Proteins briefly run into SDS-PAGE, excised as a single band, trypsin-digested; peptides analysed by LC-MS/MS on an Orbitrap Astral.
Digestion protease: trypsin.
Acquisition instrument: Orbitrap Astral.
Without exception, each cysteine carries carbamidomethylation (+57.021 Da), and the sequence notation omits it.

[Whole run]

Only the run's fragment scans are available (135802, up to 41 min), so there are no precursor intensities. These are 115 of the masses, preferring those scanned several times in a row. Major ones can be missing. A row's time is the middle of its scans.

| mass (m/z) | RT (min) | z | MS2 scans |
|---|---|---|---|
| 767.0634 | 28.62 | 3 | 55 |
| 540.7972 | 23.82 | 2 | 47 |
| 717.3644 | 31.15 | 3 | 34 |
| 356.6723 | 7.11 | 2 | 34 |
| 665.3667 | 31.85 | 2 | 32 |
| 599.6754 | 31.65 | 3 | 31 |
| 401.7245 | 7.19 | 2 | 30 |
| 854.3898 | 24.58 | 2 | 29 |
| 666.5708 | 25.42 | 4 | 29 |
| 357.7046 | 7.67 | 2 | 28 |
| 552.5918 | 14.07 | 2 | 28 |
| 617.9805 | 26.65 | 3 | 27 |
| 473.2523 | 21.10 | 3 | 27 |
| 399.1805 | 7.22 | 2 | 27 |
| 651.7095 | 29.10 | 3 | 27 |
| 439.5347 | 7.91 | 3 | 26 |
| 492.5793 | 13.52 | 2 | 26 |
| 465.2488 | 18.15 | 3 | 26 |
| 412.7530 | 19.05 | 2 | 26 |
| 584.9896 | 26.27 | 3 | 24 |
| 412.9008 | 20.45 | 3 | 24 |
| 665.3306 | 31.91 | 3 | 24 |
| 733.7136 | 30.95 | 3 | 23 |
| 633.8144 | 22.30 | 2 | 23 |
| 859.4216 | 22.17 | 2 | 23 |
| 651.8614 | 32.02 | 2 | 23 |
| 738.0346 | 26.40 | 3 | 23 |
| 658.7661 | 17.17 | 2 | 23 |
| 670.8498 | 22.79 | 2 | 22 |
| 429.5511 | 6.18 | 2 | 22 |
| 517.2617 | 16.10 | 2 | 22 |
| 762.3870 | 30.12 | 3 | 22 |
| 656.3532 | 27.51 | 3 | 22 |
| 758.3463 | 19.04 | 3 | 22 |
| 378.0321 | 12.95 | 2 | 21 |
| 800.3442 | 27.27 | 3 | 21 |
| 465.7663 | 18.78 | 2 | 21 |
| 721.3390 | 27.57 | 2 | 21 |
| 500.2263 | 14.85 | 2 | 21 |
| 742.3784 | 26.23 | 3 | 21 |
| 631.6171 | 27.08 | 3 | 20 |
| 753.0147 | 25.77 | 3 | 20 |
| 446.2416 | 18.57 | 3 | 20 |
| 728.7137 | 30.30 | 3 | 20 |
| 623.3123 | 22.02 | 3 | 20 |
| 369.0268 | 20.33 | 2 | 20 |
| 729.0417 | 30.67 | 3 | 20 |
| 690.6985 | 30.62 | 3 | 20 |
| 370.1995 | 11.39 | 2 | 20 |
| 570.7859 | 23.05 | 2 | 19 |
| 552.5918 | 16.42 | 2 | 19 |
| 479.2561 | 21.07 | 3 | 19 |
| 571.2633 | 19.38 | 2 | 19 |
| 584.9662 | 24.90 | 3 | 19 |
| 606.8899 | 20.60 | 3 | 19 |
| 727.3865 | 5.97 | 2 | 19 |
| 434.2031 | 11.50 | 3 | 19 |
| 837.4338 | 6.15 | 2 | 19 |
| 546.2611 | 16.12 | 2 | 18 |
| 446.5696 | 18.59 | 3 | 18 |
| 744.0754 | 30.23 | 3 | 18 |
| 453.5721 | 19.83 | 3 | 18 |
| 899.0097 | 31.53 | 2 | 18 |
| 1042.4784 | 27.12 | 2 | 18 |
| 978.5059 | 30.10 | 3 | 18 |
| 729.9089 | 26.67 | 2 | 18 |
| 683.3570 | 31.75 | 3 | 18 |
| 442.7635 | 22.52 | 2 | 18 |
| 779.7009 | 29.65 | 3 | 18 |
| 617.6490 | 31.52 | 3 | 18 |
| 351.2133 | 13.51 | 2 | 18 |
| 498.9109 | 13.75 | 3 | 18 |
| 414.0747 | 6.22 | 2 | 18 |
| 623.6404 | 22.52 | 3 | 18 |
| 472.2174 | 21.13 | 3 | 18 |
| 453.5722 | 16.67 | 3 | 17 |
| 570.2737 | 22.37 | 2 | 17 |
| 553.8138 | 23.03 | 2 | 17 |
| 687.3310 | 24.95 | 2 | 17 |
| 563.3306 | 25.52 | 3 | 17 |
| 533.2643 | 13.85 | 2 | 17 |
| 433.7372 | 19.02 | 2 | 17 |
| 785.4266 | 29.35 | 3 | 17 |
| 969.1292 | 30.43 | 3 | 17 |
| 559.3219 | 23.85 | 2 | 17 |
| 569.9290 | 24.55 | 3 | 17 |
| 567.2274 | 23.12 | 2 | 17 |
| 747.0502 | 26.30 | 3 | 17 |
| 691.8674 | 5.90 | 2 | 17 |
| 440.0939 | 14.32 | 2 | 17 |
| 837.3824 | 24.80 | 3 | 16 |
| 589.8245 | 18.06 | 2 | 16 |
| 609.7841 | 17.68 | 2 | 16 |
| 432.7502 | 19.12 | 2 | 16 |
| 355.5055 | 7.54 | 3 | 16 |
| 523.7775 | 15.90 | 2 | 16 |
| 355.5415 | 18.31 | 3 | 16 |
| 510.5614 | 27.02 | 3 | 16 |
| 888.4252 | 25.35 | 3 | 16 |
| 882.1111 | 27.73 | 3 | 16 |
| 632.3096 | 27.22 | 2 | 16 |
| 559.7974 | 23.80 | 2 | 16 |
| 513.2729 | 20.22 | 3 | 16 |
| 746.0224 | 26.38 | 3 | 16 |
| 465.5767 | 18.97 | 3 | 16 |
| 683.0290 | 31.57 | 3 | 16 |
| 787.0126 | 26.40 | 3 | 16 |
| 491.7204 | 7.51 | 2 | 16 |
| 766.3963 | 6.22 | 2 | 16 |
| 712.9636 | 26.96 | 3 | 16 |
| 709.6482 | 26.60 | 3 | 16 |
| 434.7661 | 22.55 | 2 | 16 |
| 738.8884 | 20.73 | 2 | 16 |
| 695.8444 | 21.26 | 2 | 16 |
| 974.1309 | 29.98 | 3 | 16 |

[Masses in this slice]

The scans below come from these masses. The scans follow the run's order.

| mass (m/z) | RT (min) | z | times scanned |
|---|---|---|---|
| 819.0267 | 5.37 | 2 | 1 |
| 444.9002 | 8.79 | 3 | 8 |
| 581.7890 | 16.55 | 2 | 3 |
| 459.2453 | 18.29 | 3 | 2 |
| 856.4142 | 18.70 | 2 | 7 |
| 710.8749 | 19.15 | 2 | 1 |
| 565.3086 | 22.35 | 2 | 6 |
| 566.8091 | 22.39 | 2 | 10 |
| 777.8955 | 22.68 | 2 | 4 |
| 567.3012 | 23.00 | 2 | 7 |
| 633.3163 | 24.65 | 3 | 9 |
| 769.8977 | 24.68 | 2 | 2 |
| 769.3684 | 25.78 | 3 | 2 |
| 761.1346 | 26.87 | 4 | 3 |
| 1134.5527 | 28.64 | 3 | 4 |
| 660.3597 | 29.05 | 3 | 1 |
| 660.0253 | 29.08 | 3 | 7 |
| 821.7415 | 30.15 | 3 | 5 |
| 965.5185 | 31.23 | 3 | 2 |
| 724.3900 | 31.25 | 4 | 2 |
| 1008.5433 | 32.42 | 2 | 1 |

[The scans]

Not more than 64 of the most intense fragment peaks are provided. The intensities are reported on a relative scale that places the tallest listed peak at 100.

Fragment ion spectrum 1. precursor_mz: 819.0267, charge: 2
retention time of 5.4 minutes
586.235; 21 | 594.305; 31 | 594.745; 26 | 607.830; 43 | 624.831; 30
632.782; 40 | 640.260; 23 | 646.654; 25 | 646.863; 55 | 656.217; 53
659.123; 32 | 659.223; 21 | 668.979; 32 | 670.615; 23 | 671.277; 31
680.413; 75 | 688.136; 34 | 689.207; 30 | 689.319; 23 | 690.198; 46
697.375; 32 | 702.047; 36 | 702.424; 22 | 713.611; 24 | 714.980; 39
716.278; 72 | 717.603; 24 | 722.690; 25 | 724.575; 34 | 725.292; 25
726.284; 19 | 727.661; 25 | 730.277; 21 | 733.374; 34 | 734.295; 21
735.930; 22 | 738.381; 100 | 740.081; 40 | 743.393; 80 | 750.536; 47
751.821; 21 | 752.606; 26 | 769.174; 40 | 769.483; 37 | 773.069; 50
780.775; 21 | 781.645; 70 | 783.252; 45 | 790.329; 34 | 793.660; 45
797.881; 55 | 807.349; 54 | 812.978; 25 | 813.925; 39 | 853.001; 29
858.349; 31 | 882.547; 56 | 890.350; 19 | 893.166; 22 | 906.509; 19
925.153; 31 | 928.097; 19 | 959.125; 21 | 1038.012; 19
Annotation: nothing assigned
Putative peptide: no reliable match

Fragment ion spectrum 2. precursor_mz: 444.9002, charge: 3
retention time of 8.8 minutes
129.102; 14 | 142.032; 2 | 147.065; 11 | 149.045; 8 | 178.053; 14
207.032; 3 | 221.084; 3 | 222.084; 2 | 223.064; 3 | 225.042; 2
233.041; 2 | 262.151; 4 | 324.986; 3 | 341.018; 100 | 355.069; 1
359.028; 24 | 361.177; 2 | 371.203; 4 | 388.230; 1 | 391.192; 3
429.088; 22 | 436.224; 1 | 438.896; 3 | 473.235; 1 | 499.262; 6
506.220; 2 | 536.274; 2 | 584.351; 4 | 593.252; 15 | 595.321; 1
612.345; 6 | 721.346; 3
Annotation: 262.151 [y2] | 361.177 [y6++] | 371.203 [b3] | 391.192 [y3] | 438.896 [precursor-H2O+++] | 473.235 [y8-NH3++] | 499.262 [b4] | 506.220 [y4] | 536.274 [b9++] | 584.351 [a5] | 593.252 [y5] | 595.321 [b5-NH3] | 612.345 [b5] | 721.346 [y6]
Putative peptide: RVDQLKSDQ[+0.9840]SR 99%

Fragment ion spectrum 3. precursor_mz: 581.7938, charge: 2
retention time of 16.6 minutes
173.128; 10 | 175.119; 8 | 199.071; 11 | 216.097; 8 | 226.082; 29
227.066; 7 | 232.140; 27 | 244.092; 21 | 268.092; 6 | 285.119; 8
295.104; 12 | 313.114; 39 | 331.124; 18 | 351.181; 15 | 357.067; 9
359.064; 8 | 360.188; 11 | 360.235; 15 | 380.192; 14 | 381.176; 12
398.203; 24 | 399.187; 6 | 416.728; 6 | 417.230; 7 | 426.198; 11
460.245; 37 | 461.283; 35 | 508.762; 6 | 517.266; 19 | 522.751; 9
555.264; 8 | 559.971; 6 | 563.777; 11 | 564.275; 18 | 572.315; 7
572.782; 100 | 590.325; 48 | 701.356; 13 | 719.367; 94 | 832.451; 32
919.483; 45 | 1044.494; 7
Annotation: 175.119 [y1] | 216.097 [a2] | 226.082 [b2-H2O] | 227.066 [b2-NH3] | 232.140 [y2] | 244.092 [b2] | 313.114 [b3-H2O] | 331.124 [b3] | 351.181 [y6-H2O++] | 360.188 [y6++] | 360.235 [y3] | 416.728 [y7++] | 417.230 [y7++ isotope] | 426.198 [b4-H2O] | 460.245 [y8++] | 461.283 [y4] | 517.266 [y9++] | 572.315 [y5-H2O] | 572.782 [precursor-H2O++] | 590.325 [y5] | 701.356 [y6-H2O] | 719.367 [y6] | 832.451 [y7] | 919.483 [y8]
Putative peptide: ENSLEETKGR 90%

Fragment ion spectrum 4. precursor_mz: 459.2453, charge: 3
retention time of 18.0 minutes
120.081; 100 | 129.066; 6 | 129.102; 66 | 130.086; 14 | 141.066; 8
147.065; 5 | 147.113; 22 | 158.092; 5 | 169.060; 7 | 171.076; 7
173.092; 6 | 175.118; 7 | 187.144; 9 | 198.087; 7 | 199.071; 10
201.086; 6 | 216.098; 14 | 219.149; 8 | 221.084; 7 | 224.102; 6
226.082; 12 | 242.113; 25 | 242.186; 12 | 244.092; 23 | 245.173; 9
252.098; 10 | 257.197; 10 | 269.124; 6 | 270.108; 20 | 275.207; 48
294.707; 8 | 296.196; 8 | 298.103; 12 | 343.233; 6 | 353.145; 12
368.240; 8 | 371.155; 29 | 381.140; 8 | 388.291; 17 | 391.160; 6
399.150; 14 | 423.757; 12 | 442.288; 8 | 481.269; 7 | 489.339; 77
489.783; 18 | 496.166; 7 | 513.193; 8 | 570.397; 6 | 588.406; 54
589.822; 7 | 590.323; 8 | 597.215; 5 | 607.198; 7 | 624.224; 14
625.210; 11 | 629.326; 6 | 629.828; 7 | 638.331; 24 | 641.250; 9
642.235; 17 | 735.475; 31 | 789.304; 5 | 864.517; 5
Annotation: 120.081 [imm(F)] | 129.102 [y1-H2O] | 130.086 [y1-NH3] | 147.113 [y1] | 198.087 [b2-H2O] | 199.071 [b2-NH3] | 216.098 [b2] | 226.082 [int. E[-18.0106]N] | 242.186 [int. IK] | 244.092 [int. NE] | 245.173 [y4++] | 257.197 [y2-H2O] | 269.124 [b3-H2O] | 270.108 [b3-NH3] | 275.207 [y2] | 294.707 [y5++] | 343.233 [int. TIK] | 368.240 [y6++] | 381.140 [b4-NH3] | 388.291 [y3] | 391.160 [int. NEF] | 423.757 [y7-H2O++] | 481.269 [y8-NH3++] | 489.339 [y4] | 489.783 [y8++] | 570.397 [y5-H2O] | 588.406 [y5] | 624.224 [b6-NH3] | 629.326 [y11-NH3++] | 629.828 [y11-NH3++ isotope] | 641.250 [b6] | 735.475 [y6] | 864.517 [y7]
Putative peptide: TNAE[-18.0106]NEFVTIKK 50% / T[-18.0106]NAENEFVTIKK 30% / something else 20%
Too few site-determining ions to place the modification firmly.

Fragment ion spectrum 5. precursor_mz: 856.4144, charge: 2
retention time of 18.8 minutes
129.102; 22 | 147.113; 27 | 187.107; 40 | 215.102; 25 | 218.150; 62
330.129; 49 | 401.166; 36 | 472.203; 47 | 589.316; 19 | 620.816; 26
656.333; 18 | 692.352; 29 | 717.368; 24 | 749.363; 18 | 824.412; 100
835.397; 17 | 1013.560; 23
Annotation: 129.102 [y1-H2O] | 147.113 [y1] | 187.107 [a2] | 215.102 [b2] | 218.150 [y2] | 330.129 [b3] | 401.166 [b4] | 472.203 [b5] | 589.316 [y5] | 620.816 [y10++] | 656.333 [y11++] | 717.368 [y13-CH4SO++] | 749.363 [y13++] | 824.412 [precursor-CH4SO++] | 1013.560 [y9-CH4SO]
Putative peptide: DVDAAYM[+15.9949]NKVELEAK 80% / DVDAAYM[+15.9949]NKVELQ[+0.9840]AK 10%
Another sequence also explains some of the peaks.

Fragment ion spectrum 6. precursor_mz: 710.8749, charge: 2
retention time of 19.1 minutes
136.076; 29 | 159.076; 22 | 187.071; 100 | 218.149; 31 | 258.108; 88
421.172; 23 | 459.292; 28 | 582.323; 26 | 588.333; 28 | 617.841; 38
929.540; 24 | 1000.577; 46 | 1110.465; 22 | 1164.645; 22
Annotation: 136.076 [imm(Y)] | 159.076 [a2] | 187.071 [b2] | 218.149 [y2] | 258.108 [b3] | 421.172 [b4] | 459.292 [y4] | 582.323 [y10++] | 588.333 [y5] | 617.841 [y11++] | 929.540 [y8] | 1000.577 [y9]
Putative peptide: DAAYANKVELQAK 99%

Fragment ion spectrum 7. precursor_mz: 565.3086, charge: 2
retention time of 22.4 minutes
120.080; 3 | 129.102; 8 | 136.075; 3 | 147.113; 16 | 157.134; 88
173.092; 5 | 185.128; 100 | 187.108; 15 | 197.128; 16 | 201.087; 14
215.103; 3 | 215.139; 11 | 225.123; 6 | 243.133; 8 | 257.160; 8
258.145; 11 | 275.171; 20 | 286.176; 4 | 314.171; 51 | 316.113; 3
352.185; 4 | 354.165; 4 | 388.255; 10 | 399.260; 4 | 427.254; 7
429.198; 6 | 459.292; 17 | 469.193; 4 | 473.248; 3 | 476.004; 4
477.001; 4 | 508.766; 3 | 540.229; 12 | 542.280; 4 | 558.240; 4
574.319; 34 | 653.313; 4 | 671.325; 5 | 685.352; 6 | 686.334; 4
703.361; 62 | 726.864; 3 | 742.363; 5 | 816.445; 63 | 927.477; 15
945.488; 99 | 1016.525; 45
Annotation: 129.102 [y1-H2O] | 147.113 [y1] | 157.134 [a2] | 173.092 [int. AE-CO] | 185.128 [b2] | 201.087 [int. AE] | 215.139 [int. EL-CO] | 225.123 [int. EL-H2O] | 243.133 [int. EL] | 258.145 [y2-H2O] | 286.176 [a3] | 314.171 [b3] | 352.185 [y5++] | 399.260 [a4] | 427.254 [b4] | 473.248 [y7++] | 508.766 [y8++] | 542.280 [int. ELEK[+42.0106]] | 574.319 [y4] | 685.352 [y5-H2O] | 686.334 [y5-NH3] | 703.361 [y5] | 816.445 [y6] | 927.477 [y7-H2O] | 945.488 [y7] | 1016.525 [y8]
Putative peptide: LAELEK[+42.0106]QEK 90% / LAELEK[+42.0106]EQK 5%
The peaks leave doubt about the order of one residue pair.

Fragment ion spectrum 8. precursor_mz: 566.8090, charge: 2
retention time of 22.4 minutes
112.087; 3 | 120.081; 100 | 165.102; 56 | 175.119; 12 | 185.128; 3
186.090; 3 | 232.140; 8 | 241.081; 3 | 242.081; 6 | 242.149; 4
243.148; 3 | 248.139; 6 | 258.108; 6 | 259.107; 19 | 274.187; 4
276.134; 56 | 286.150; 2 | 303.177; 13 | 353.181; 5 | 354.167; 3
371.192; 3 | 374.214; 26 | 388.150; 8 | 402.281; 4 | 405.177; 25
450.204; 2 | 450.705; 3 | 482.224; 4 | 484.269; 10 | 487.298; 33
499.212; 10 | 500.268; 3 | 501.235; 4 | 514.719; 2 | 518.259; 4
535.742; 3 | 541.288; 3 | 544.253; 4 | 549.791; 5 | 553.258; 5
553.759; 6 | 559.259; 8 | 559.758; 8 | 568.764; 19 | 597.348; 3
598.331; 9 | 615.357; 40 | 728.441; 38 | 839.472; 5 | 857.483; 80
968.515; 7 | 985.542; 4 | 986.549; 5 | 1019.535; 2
Annotation: 112.087 [imm(R-NH3)] | 120.081 [imm(F)] | 175.119 [y1] | 185.128 [int. LA] | 232.140 [y2] | 242.149 [int. LQ] | 248.139 [a2] | 258.108 [int. QE] | 259.107 [b2-NH3] | 276.134 [b2] | 286.150 [y3-NH3] | 303.177 [y3] | 353.181 [int. QEL-H2O] | 371.192 [int. QEL] | 374.214 [y4] | 388.150 [b3-NH3] | 405.177 [b3] | 484.269 [y9-H2O++] | 487.298 [y5] | 501.235 [b4-NH3] | 518.259 [b4] | 598.331 [y6-NH3] | 615.357 [y6] | 728.441 [y7] | 839.472 [y8-H2O] | 857.483 [y8] | 968.515 [y9-NH3] | 985.542 [y9] | 986.549 [y9 isotope]
Putative peptide: FQELQLAAGR 99%

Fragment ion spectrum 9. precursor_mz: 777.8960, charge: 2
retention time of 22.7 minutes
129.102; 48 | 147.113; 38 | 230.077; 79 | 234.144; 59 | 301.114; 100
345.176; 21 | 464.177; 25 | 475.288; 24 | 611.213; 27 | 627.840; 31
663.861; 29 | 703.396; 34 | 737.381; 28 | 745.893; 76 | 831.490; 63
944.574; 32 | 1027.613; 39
Annotation: 129.102 [y1-H2O] | 147.113 [y1] | 230.077 [b2] | 234.144 [y2] | 301.114 [b3] | 345.176 [y3-NH3] | 464.177 [b4] | 475.288 [y4] | 611.213 [b5] | 627.840 [y10++] | 703.396 [y6] | 745.893 [precursor-CH4SO++] | 831.490 [y7] | 944.574 [y8] | 1027.613 [y9-CH4SO]
Putative peptide: DNAYM[+15.9949]IKVELQSK 99%

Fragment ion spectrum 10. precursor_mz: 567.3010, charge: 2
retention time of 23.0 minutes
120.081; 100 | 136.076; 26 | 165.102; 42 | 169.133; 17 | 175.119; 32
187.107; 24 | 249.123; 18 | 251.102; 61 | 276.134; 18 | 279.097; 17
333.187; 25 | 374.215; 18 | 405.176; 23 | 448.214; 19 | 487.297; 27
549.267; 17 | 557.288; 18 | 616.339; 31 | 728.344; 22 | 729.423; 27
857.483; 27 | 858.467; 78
Against scan 8, this peptide measures about 0.98 Da heavier. The peaks in common include that scan's b2, b3, y1, y4 and y5. Moved by the same mass: scan 8's y6 to 616.339, y7 to 729.423, y8 to 858.467.
Annotation: 120.081 [imm(F)] | 175.119 [y1] | 276.134 [b2] | 374.215 [y4] | 405.176 [b3] | 487.297 [y5] | 616.339 [y6] | 729.423 [y7] | 858.467 [y8]
Putative peptide: FQELQ[+0.9840]LAAGR 99%

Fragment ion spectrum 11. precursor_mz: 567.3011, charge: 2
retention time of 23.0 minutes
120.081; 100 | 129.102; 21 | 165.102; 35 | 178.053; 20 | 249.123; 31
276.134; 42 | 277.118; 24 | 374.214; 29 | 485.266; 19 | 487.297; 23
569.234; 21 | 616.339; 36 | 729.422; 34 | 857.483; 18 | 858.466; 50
Same precursor as scan 10 and at about the same time. Shared peaks include that scan's b2, y4, y5, y6, y7 and y8.
Annotation: 120.081 [imm(F)] | 276.134 [b2] | 374.214 [y4] | 487.297 [y5] | 616.339 [y6] | 729.422 [y7] | 858.466 [y8]
Putative peptide: FQELQ[+0.9840]LAAGR 99%

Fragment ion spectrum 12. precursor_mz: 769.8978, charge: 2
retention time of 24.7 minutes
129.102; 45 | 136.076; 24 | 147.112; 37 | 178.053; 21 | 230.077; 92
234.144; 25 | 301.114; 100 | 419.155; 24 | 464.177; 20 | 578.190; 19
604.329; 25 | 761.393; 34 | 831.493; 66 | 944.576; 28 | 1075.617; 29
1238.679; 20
Compared with scan 9, this peptide measures about 16.00 Da lighter. Shared peaks include that scan's b2, b3, b4, y1, y2, y7 and y8.
Annotation: 129.102 [y1-H2O] | 136.076 [imm(Y)] | 147.112 [y1] | 230.077 [b2] | 234.144 [y2] | 301.114 [b3] | 464.177 [b4] | 578.190 [b5-NH3] | 604.329 [y5] | 831.493 [y7] | 944.576 [y8] | 1075.617 [y9] | 1238.679 [y10]
Putative peptide: DNAYMIKVELQSK 99%

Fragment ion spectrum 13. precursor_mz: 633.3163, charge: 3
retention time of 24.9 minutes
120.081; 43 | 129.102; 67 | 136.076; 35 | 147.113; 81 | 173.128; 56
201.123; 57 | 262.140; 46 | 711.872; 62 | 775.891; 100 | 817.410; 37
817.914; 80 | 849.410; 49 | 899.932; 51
Annotation: 129.102 [y1-H2O] | 136.076 [imm(Y)] | 147.113 [y1] | 173.128 [a2] | 201.123 [b2] | 262.140 [y2] | 775.891 [y13++] | 817.410 [y14-CH4SO++] | 849.410 [y14++] | 899.932 [y15++]
Putative peptide: VTM[+15.9949]QN[+0.9840]LNDRLASYLDK 40% / VTM[+15.9949]QNLN[+0.9840]DRLASYLDK 30% / VTM[+15.9949]Q[+0.9840]NLNDRLASYLDK 10% / something else 20%
Too few site-determining ions to place the modification firmly.

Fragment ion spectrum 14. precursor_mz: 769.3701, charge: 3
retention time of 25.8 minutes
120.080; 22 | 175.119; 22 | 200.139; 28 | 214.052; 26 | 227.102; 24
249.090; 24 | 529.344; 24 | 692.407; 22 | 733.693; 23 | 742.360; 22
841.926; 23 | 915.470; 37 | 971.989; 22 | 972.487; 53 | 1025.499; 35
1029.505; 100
Annotation: 120.080 [imm(F)] | 175.119 [y1] | 249.090 [b2] | 529.344 [y5] | 692.407 [y6] | 841.926 [y14++] | 972.487 [y16++] | 1029.505 [y17++]
Putative peptide: TM[+15.9949]NNFLDREQ[+0.9840]YGQYALAVR 45% / TM[+15.9949]NNFLDREQYGQ[+0.9840]YALAVR 40% / something else 15%
Too few site-determining ions to place the modification firmly.

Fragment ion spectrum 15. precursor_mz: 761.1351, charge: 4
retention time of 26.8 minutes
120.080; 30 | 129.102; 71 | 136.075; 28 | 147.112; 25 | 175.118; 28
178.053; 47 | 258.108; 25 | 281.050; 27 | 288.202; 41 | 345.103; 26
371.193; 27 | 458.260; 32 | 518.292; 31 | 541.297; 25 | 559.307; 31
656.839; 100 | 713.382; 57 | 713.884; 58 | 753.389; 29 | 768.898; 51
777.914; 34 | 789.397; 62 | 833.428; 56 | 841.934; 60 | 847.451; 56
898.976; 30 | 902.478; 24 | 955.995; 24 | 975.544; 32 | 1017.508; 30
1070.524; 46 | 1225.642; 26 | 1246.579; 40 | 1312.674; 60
Annotation: 136.075 [imm(Y)] | 175.118 [y1] | 258.108 [int. EQ] | 288.202 [y2] | 345.103 [int. DNN[+0.9840]] | 371.193 [int. IEQ] | 458.260 [b4] | 518.292 [y4] | 541.297 [b5-H2O] | 559.307 [b5] | 656.839 [y11++] | 713.382 [y12++] | 713.884 [y12++ isotope] | 768.898 [y13-NH3++] | 789.397 [b7] | 841.934 [y14++] | 847.451 [y7] | 902.478 [b8] | 955.995 [y16++] | 975.544 [y8] | 1017.508 [b9] | 1070.524 [y18++] | 1225.642 [y10] | 1246.579 [b11] | 1312.674 [y11]
Putative peptide: SKELTTEIDNN[+0.9840]IEQISSYKSEITELR 80% / SKELTTEIDN[+0.9840]NIEQISSYKSEITELR 15% / SKELTTEIDNNIEQ[+0.9840]ISSYKSEITELR 5%
Too few site-determining ions to place the modification firmly.

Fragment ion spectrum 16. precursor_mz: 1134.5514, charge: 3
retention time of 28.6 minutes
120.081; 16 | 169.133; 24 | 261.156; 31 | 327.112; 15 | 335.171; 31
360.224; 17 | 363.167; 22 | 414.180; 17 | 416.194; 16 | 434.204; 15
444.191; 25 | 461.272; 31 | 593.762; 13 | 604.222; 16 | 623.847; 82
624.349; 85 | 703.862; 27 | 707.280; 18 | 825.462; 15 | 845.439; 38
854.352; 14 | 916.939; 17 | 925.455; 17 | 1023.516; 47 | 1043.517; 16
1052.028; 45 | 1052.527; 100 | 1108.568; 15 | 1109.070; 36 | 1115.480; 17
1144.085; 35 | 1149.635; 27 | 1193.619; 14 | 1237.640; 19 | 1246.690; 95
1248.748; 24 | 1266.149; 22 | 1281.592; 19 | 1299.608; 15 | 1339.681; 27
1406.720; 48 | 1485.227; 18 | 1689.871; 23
Annotation: 120.081 [imm(F)] | 261.156 [y2] | 335.171 [a4] | 363.167 [b4] | 416.194 [b5-H2O] | 434.204 [b5] | 444.191 [int. VCPS] | 707.280 [b8-H2O] | 854.352 [b9-H2O] | 1023.516 [y19++] | 1043.517 [y20-NH3++] | 1052.028 [y20++] | 1052.527 [y20++ isotope] | 1108.568 [y21++] | 1109.070 [y21++ isotope] | 1115.480 [b12] | 1144.085 [y22++] | 1193.619 [y23++] | 1281.592 [b14-H2O] | 1299.608 [b14]
Putative peptide: ASGFAGSM[+15.9949]FGSVALGS[-18.0106]VCPSLCPPGGIHQVTINK 15% / ASGFAGSM[+15.9949]FGSVALGSVCPS[-18.0106]LCPPGGIHQVTINK 15% / ASGFAGSM[+15.9949]FGSVALGSVCPSLCPPGGIHQVT[-18.0106]INK 10% / something else 60%
Too few site-determining ions to place the modification firmly.

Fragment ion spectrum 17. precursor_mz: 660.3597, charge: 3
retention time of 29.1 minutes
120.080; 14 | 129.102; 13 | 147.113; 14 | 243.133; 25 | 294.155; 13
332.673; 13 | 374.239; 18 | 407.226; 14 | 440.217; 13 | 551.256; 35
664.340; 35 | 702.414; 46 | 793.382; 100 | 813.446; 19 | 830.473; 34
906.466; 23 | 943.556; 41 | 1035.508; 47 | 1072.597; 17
Annotation: 129.102 [y1-H2O] | 147.113 [y1] | 243.133 [int. LE] | 793.382 [b7] | 906.466 [b8] | 943.556 [y8] | 1035.508 [b9] | 1072.597 [y9]
Putative peptide: HTLESPQLENKLQALEK as its M+1 isotope 90%

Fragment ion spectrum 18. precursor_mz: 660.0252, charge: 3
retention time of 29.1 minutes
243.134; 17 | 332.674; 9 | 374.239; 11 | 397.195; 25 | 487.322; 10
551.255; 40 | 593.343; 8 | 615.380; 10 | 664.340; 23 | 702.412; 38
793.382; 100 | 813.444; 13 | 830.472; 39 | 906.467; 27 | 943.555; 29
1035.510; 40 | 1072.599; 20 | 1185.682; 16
Annotation: 243.134 [int. LE] | 397.195 [b7++] | 593.343 [y10++] | 793.382 [b7] | 906.467 [b8] | 943.555 [y8] | 1035.510 [b9] | 1072.599 [y9] | 1185.682 [y10]
Putative peptide: HTLESPQLENKLQALEK 60% / something else 40%

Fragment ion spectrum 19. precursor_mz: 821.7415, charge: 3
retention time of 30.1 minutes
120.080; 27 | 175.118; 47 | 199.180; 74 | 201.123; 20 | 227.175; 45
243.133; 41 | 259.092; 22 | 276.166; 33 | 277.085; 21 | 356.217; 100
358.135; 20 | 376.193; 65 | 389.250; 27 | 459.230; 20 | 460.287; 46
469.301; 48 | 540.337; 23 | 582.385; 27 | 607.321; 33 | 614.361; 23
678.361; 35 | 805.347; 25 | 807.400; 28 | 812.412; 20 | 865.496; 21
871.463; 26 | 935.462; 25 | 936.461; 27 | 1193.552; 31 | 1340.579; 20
Annotation: 175.118 [y1] | 199.180 [a2] | 227.175 [b2] | 243.133 [int. LE] | 259.092 [int. EE] | 276.166 [y2] | 277.085 [int. M[+15.9949]E] | 356.217 [b3] | 358.135 [int. QND] | 389.250 [y3] | 459.230 [y8-H2O++] | 460.287 [y4] | 469.301 [b4] | 582.385 [b5] | 607.321 [y5] | 614.361 [y6-CH4SO] | 678.361 [y6] | 807.400 [y7] | 871.463 [y8-CH4SO] | 935.462 [y8] | 936.461 [y8 isotope] | 1193.552 [y10] | 1340.579 [y11]
Putative peptide: ILELLAQNDIM[+15.9949]EEQEAM[+15.9949]ALTR 99%

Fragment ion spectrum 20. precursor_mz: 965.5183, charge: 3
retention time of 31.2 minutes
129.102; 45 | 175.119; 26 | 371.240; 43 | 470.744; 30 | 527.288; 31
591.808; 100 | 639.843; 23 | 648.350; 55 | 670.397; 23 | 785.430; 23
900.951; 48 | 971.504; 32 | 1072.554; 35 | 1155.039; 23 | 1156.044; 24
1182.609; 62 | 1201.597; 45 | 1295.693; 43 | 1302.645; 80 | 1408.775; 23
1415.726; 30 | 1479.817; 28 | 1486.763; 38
Annotation: 175.119 [y1] | 371.240 [y3] | 470.744 [b8++] | 527.288 [b9++] | 591.808 [b10++] | 639.843 [b11-NH3++] | 648.350 [b11++] | 670.397 [y6] | 785.430 [y7] | 971.504 [y8] | 1072.554 [y9] | 1182.609 [b10] | 1201.597 [y10] | 1295.693 [b11] | 1302.645 [y11] | 1408.775 [b12] | 1415.726 [y12] | 1479.817 [b13] | 1486.763 [y13]
Putative peptide: IADRIEQNLELLAITETWDNGKPVR 99%

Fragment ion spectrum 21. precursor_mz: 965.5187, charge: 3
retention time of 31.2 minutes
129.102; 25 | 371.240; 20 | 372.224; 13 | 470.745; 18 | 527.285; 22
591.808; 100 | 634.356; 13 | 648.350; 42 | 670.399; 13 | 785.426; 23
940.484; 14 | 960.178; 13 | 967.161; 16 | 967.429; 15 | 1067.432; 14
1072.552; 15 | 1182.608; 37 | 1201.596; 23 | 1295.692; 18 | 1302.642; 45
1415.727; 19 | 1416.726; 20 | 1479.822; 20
Same precursor as scan 20 and at about the same time. Shared peaks include scan 20's b13, y3, y6, y7, y9, y10, y11 and y12.
Annotation: 371.240 [y3] | 470.745 [b8++] | 527.285 [b9++] | 591.808 [b10++] | 648.350 [b11++] | 670.399 [y6] | 785.426 [y7] | 940.484 [b8] | 1072.552 [y9] | 1182.608 [b10] | 1201.596 [y10] | 1295.692 [b11] | 1302.642 [y11] | 1415.727 [y12] | 1416.726 [y12 isotope] | 1479.822 [b13]
Putative peptide: IADRIEQNLELLAITETWDNGKPVR 90%

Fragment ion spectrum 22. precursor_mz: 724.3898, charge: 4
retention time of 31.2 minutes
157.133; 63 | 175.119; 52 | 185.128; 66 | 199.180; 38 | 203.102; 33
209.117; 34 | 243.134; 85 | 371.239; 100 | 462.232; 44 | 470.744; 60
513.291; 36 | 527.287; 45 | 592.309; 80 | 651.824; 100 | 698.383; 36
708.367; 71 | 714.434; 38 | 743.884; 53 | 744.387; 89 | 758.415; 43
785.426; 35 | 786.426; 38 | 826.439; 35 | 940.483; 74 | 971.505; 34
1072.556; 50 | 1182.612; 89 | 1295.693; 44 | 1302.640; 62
The same neutral mass as scan 20, at another charge and at about the same time. Shared peaks include that scan's b10, b11, y1, y3, y7, y8, y9 and y11.
Annotation: 157.133 [a2] | 175.119 [y1] | 185.128 [b2] | 243.134 [int. IE] | 371.239 [y3] | 462.232 [b8-NH3++] | 470.744 [b8++] | 527.287 [b9++] | 651.824 [y11++] | 698.383 [b6] | 708.367 [y12++] | 743.884 [y13++] | 744.387 [y13++ isotope] | 785.426 [y7] | 826.439 [b7] | 940.483 [b8] | 971.505 [y8] | 1072.556 [y9] | 1182.612 [b10] | 1295.693 [b11] | 1302.640 [y11]
Putative peptide: IADRIEQNLELLAITETWDNGKPVR 99%

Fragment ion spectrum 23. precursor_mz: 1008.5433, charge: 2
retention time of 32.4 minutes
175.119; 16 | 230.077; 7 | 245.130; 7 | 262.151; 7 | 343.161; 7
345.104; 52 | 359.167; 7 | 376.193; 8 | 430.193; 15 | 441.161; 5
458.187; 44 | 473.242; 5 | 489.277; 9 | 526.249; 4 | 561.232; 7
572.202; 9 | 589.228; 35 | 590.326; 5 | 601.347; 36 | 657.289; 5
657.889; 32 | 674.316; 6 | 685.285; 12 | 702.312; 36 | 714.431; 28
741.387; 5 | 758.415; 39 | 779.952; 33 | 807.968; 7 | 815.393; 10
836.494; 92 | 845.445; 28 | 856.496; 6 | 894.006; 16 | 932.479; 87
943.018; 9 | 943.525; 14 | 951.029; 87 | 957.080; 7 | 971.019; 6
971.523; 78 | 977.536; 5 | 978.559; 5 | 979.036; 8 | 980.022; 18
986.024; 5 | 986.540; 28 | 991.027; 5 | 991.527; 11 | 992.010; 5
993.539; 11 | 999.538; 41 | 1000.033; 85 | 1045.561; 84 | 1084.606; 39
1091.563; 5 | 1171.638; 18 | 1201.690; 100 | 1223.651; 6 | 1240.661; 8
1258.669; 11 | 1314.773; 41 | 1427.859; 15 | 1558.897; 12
Annotation: 741.387 [y8-NH3] | 758.415 [y8] | 845.445 [y9] | 932.479 [y10] | 943.525 [a9] | 971.523 [b9] | 999.538 [precursor-H2O++] | 1000.033 [precursor-NH3++] | 1045.561 [y11] | 1084.606 [b10] | 1171.638 [b11] | 1240.661 [b12-H2O] | 1258.669 [b12]
Putative peptide: QPFSPISLTLSSKANVANAA 55% / something else 45%

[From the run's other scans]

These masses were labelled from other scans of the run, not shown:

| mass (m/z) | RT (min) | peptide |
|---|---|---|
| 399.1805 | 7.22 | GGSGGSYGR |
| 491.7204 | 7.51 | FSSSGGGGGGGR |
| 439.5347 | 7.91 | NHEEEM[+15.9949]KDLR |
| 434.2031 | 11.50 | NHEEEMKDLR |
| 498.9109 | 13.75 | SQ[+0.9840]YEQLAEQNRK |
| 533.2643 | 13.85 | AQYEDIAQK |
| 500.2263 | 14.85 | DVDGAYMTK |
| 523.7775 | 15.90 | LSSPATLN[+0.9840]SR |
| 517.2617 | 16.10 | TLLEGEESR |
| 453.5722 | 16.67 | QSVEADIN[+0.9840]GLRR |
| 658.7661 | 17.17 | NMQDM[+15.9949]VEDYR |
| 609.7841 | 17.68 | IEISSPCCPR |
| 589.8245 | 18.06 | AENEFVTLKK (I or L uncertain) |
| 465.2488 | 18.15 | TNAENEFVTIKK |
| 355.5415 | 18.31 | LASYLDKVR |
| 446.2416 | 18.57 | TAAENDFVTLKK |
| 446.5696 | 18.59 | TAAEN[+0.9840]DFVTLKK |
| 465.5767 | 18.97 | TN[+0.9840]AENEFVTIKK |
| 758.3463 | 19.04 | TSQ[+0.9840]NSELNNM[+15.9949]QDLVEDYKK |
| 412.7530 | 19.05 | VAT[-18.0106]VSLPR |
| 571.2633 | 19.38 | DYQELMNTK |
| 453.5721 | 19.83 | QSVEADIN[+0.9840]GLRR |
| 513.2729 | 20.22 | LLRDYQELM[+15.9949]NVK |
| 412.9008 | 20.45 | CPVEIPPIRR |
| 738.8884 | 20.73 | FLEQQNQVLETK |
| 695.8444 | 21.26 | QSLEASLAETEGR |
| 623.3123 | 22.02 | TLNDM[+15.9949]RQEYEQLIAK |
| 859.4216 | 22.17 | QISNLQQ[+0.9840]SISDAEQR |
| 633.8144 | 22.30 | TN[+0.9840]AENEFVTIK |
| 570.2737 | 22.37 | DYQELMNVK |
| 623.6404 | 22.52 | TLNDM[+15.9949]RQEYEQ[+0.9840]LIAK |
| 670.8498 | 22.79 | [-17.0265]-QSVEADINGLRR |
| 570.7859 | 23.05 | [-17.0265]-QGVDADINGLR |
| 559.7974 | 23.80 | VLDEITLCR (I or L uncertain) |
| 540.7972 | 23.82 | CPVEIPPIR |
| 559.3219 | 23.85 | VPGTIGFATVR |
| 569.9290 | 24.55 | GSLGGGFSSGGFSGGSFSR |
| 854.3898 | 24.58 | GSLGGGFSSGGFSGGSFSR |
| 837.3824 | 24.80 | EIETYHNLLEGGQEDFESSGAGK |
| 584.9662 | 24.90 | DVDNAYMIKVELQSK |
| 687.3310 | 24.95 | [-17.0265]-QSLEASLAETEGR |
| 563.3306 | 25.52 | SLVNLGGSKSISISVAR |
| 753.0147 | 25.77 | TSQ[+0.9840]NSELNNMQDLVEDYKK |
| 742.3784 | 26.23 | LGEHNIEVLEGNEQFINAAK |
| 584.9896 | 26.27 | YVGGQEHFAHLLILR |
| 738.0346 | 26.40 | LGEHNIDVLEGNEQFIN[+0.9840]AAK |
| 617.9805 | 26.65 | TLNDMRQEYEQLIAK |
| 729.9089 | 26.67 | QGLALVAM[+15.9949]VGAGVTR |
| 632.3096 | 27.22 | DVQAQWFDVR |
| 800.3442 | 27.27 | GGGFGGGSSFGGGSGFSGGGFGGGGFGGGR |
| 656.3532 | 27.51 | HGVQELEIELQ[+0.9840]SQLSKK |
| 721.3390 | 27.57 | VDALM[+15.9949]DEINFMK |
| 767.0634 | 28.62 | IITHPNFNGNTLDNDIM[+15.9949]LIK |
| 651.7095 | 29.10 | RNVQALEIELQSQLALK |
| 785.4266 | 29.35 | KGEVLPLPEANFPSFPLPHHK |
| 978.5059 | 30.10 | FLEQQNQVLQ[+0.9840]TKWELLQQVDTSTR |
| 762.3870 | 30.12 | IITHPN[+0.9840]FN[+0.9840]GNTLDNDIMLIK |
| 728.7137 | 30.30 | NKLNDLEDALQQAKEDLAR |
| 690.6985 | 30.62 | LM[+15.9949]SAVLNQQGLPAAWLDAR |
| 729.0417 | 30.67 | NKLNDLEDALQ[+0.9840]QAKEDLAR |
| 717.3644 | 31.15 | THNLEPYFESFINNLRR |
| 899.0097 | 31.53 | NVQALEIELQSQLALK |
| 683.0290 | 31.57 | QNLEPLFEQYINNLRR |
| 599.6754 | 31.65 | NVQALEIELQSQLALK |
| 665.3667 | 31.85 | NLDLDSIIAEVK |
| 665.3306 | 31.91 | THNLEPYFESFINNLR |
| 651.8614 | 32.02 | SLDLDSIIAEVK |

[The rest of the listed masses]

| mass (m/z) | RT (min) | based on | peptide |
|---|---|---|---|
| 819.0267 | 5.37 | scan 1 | unlabelled |
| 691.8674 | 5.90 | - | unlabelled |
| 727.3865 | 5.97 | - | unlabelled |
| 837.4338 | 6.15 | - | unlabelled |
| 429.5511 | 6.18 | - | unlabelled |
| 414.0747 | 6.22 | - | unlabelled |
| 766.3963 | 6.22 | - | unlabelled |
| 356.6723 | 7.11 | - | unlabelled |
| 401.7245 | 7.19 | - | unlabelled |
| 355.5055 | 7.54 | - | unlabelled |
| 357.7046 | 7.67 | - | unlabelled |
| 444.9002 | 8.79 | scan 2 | RVDQLKSDQ[+0.9840]SR |
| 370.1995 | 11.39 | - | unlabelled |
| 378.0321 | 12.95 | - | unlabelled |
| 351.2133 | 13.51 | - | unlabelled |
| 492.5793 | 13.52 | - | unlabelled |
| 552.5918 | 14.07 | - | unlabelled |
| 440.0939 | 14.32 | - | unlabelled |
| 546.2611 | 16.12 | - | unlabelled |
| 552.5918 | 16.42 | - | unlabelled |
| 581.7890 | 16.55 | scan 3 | ENSLEETKGR |
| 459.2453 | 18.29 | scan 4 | TNAE[-18.0106]NEFVTIKK (uncertain) |
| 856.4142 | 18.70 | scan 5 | DVDAAYM[+15.9949]NKVELEAK (uncertain) |
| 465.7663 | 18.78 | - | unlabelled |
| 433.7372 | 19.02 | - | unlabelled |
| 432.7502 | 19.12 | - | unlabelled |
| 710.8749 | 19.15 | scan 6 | DAAYANKVELQAK |
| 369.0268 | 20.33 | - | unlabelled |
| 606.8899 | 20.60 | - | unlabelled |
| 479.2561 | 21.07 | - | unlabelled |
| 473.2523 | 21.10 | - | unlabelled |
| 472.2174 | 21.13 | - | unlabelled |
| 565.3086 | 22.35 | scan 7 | LAELEK[+42.0106]QEK |
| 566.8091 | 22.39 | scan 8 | FQELQLAAGR |
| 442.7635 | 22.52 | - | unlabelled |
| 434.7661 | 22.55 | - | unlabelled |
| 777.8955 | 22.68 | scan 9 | DNAYM[+15.9949]IKVELQSK |
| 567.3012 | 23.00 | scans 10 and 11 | FQELQ[+0.9840]LAAGR |
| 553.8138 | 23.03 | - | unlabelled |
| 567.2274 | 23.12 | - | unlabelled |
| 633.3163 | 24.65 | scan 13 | VTM[+15.9949]QN[+0.9840]LNDRLASYLDK (site uncertain) |
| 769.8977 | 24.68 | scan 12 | DNAYMIKVELQSK |
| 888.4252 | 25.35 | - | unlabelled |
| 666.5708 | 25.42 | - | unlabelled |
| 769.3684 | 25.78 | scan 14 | TM[+15.9949]NNFLDREQ[+0.9840]YGQYALAVR (site uncertain) |
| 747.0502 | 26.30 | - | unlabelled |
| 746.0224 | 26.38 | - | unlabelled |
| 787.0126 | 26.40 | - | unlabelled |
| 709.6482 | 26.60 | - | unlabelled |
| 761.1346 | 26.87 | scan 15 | SKELTTEIDNN[+0.9840]IEQISSYKSEITELR (site uncertain) |
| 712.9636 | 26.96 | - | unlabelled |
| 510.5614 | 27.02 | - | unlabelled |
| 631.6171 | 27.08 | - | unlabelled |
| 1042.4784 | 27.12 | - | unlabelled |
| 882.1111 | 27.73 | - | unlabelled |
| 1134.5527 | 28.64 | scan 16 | ASGFAGSM[+15.9949]FGSVALGS[-18.0106]VCPSLCPPGGIHQVTINK (only a guess) |
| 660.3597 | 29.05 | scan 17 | HTLESPQLENKLQALEK as its M+1 isotope |
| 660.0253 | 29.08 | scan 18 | HTLESPQLENKLQALEK (uncertain) |
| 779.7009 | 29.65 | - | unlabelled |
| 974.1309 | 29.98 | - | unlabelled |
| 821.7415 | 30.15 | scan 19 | ILELLAQNDIM[+15.9949]EEQEAM[+15.9949]ALTR |
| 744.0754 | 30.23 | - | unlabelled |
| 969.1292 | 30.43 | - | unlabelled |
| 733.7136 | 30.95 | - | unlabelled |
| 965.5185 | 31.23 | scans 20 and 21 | IADRIEQNLELLAITETWDNGKPVR |
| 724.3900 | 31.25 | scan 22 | IADRIEQNLELLAITETWDNGKPVR |
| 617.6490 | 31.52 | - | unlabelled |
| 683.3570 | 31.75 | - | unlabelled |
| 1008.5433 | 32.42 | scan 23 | QPFSPISLTLSSKANVANAA (uncertain) |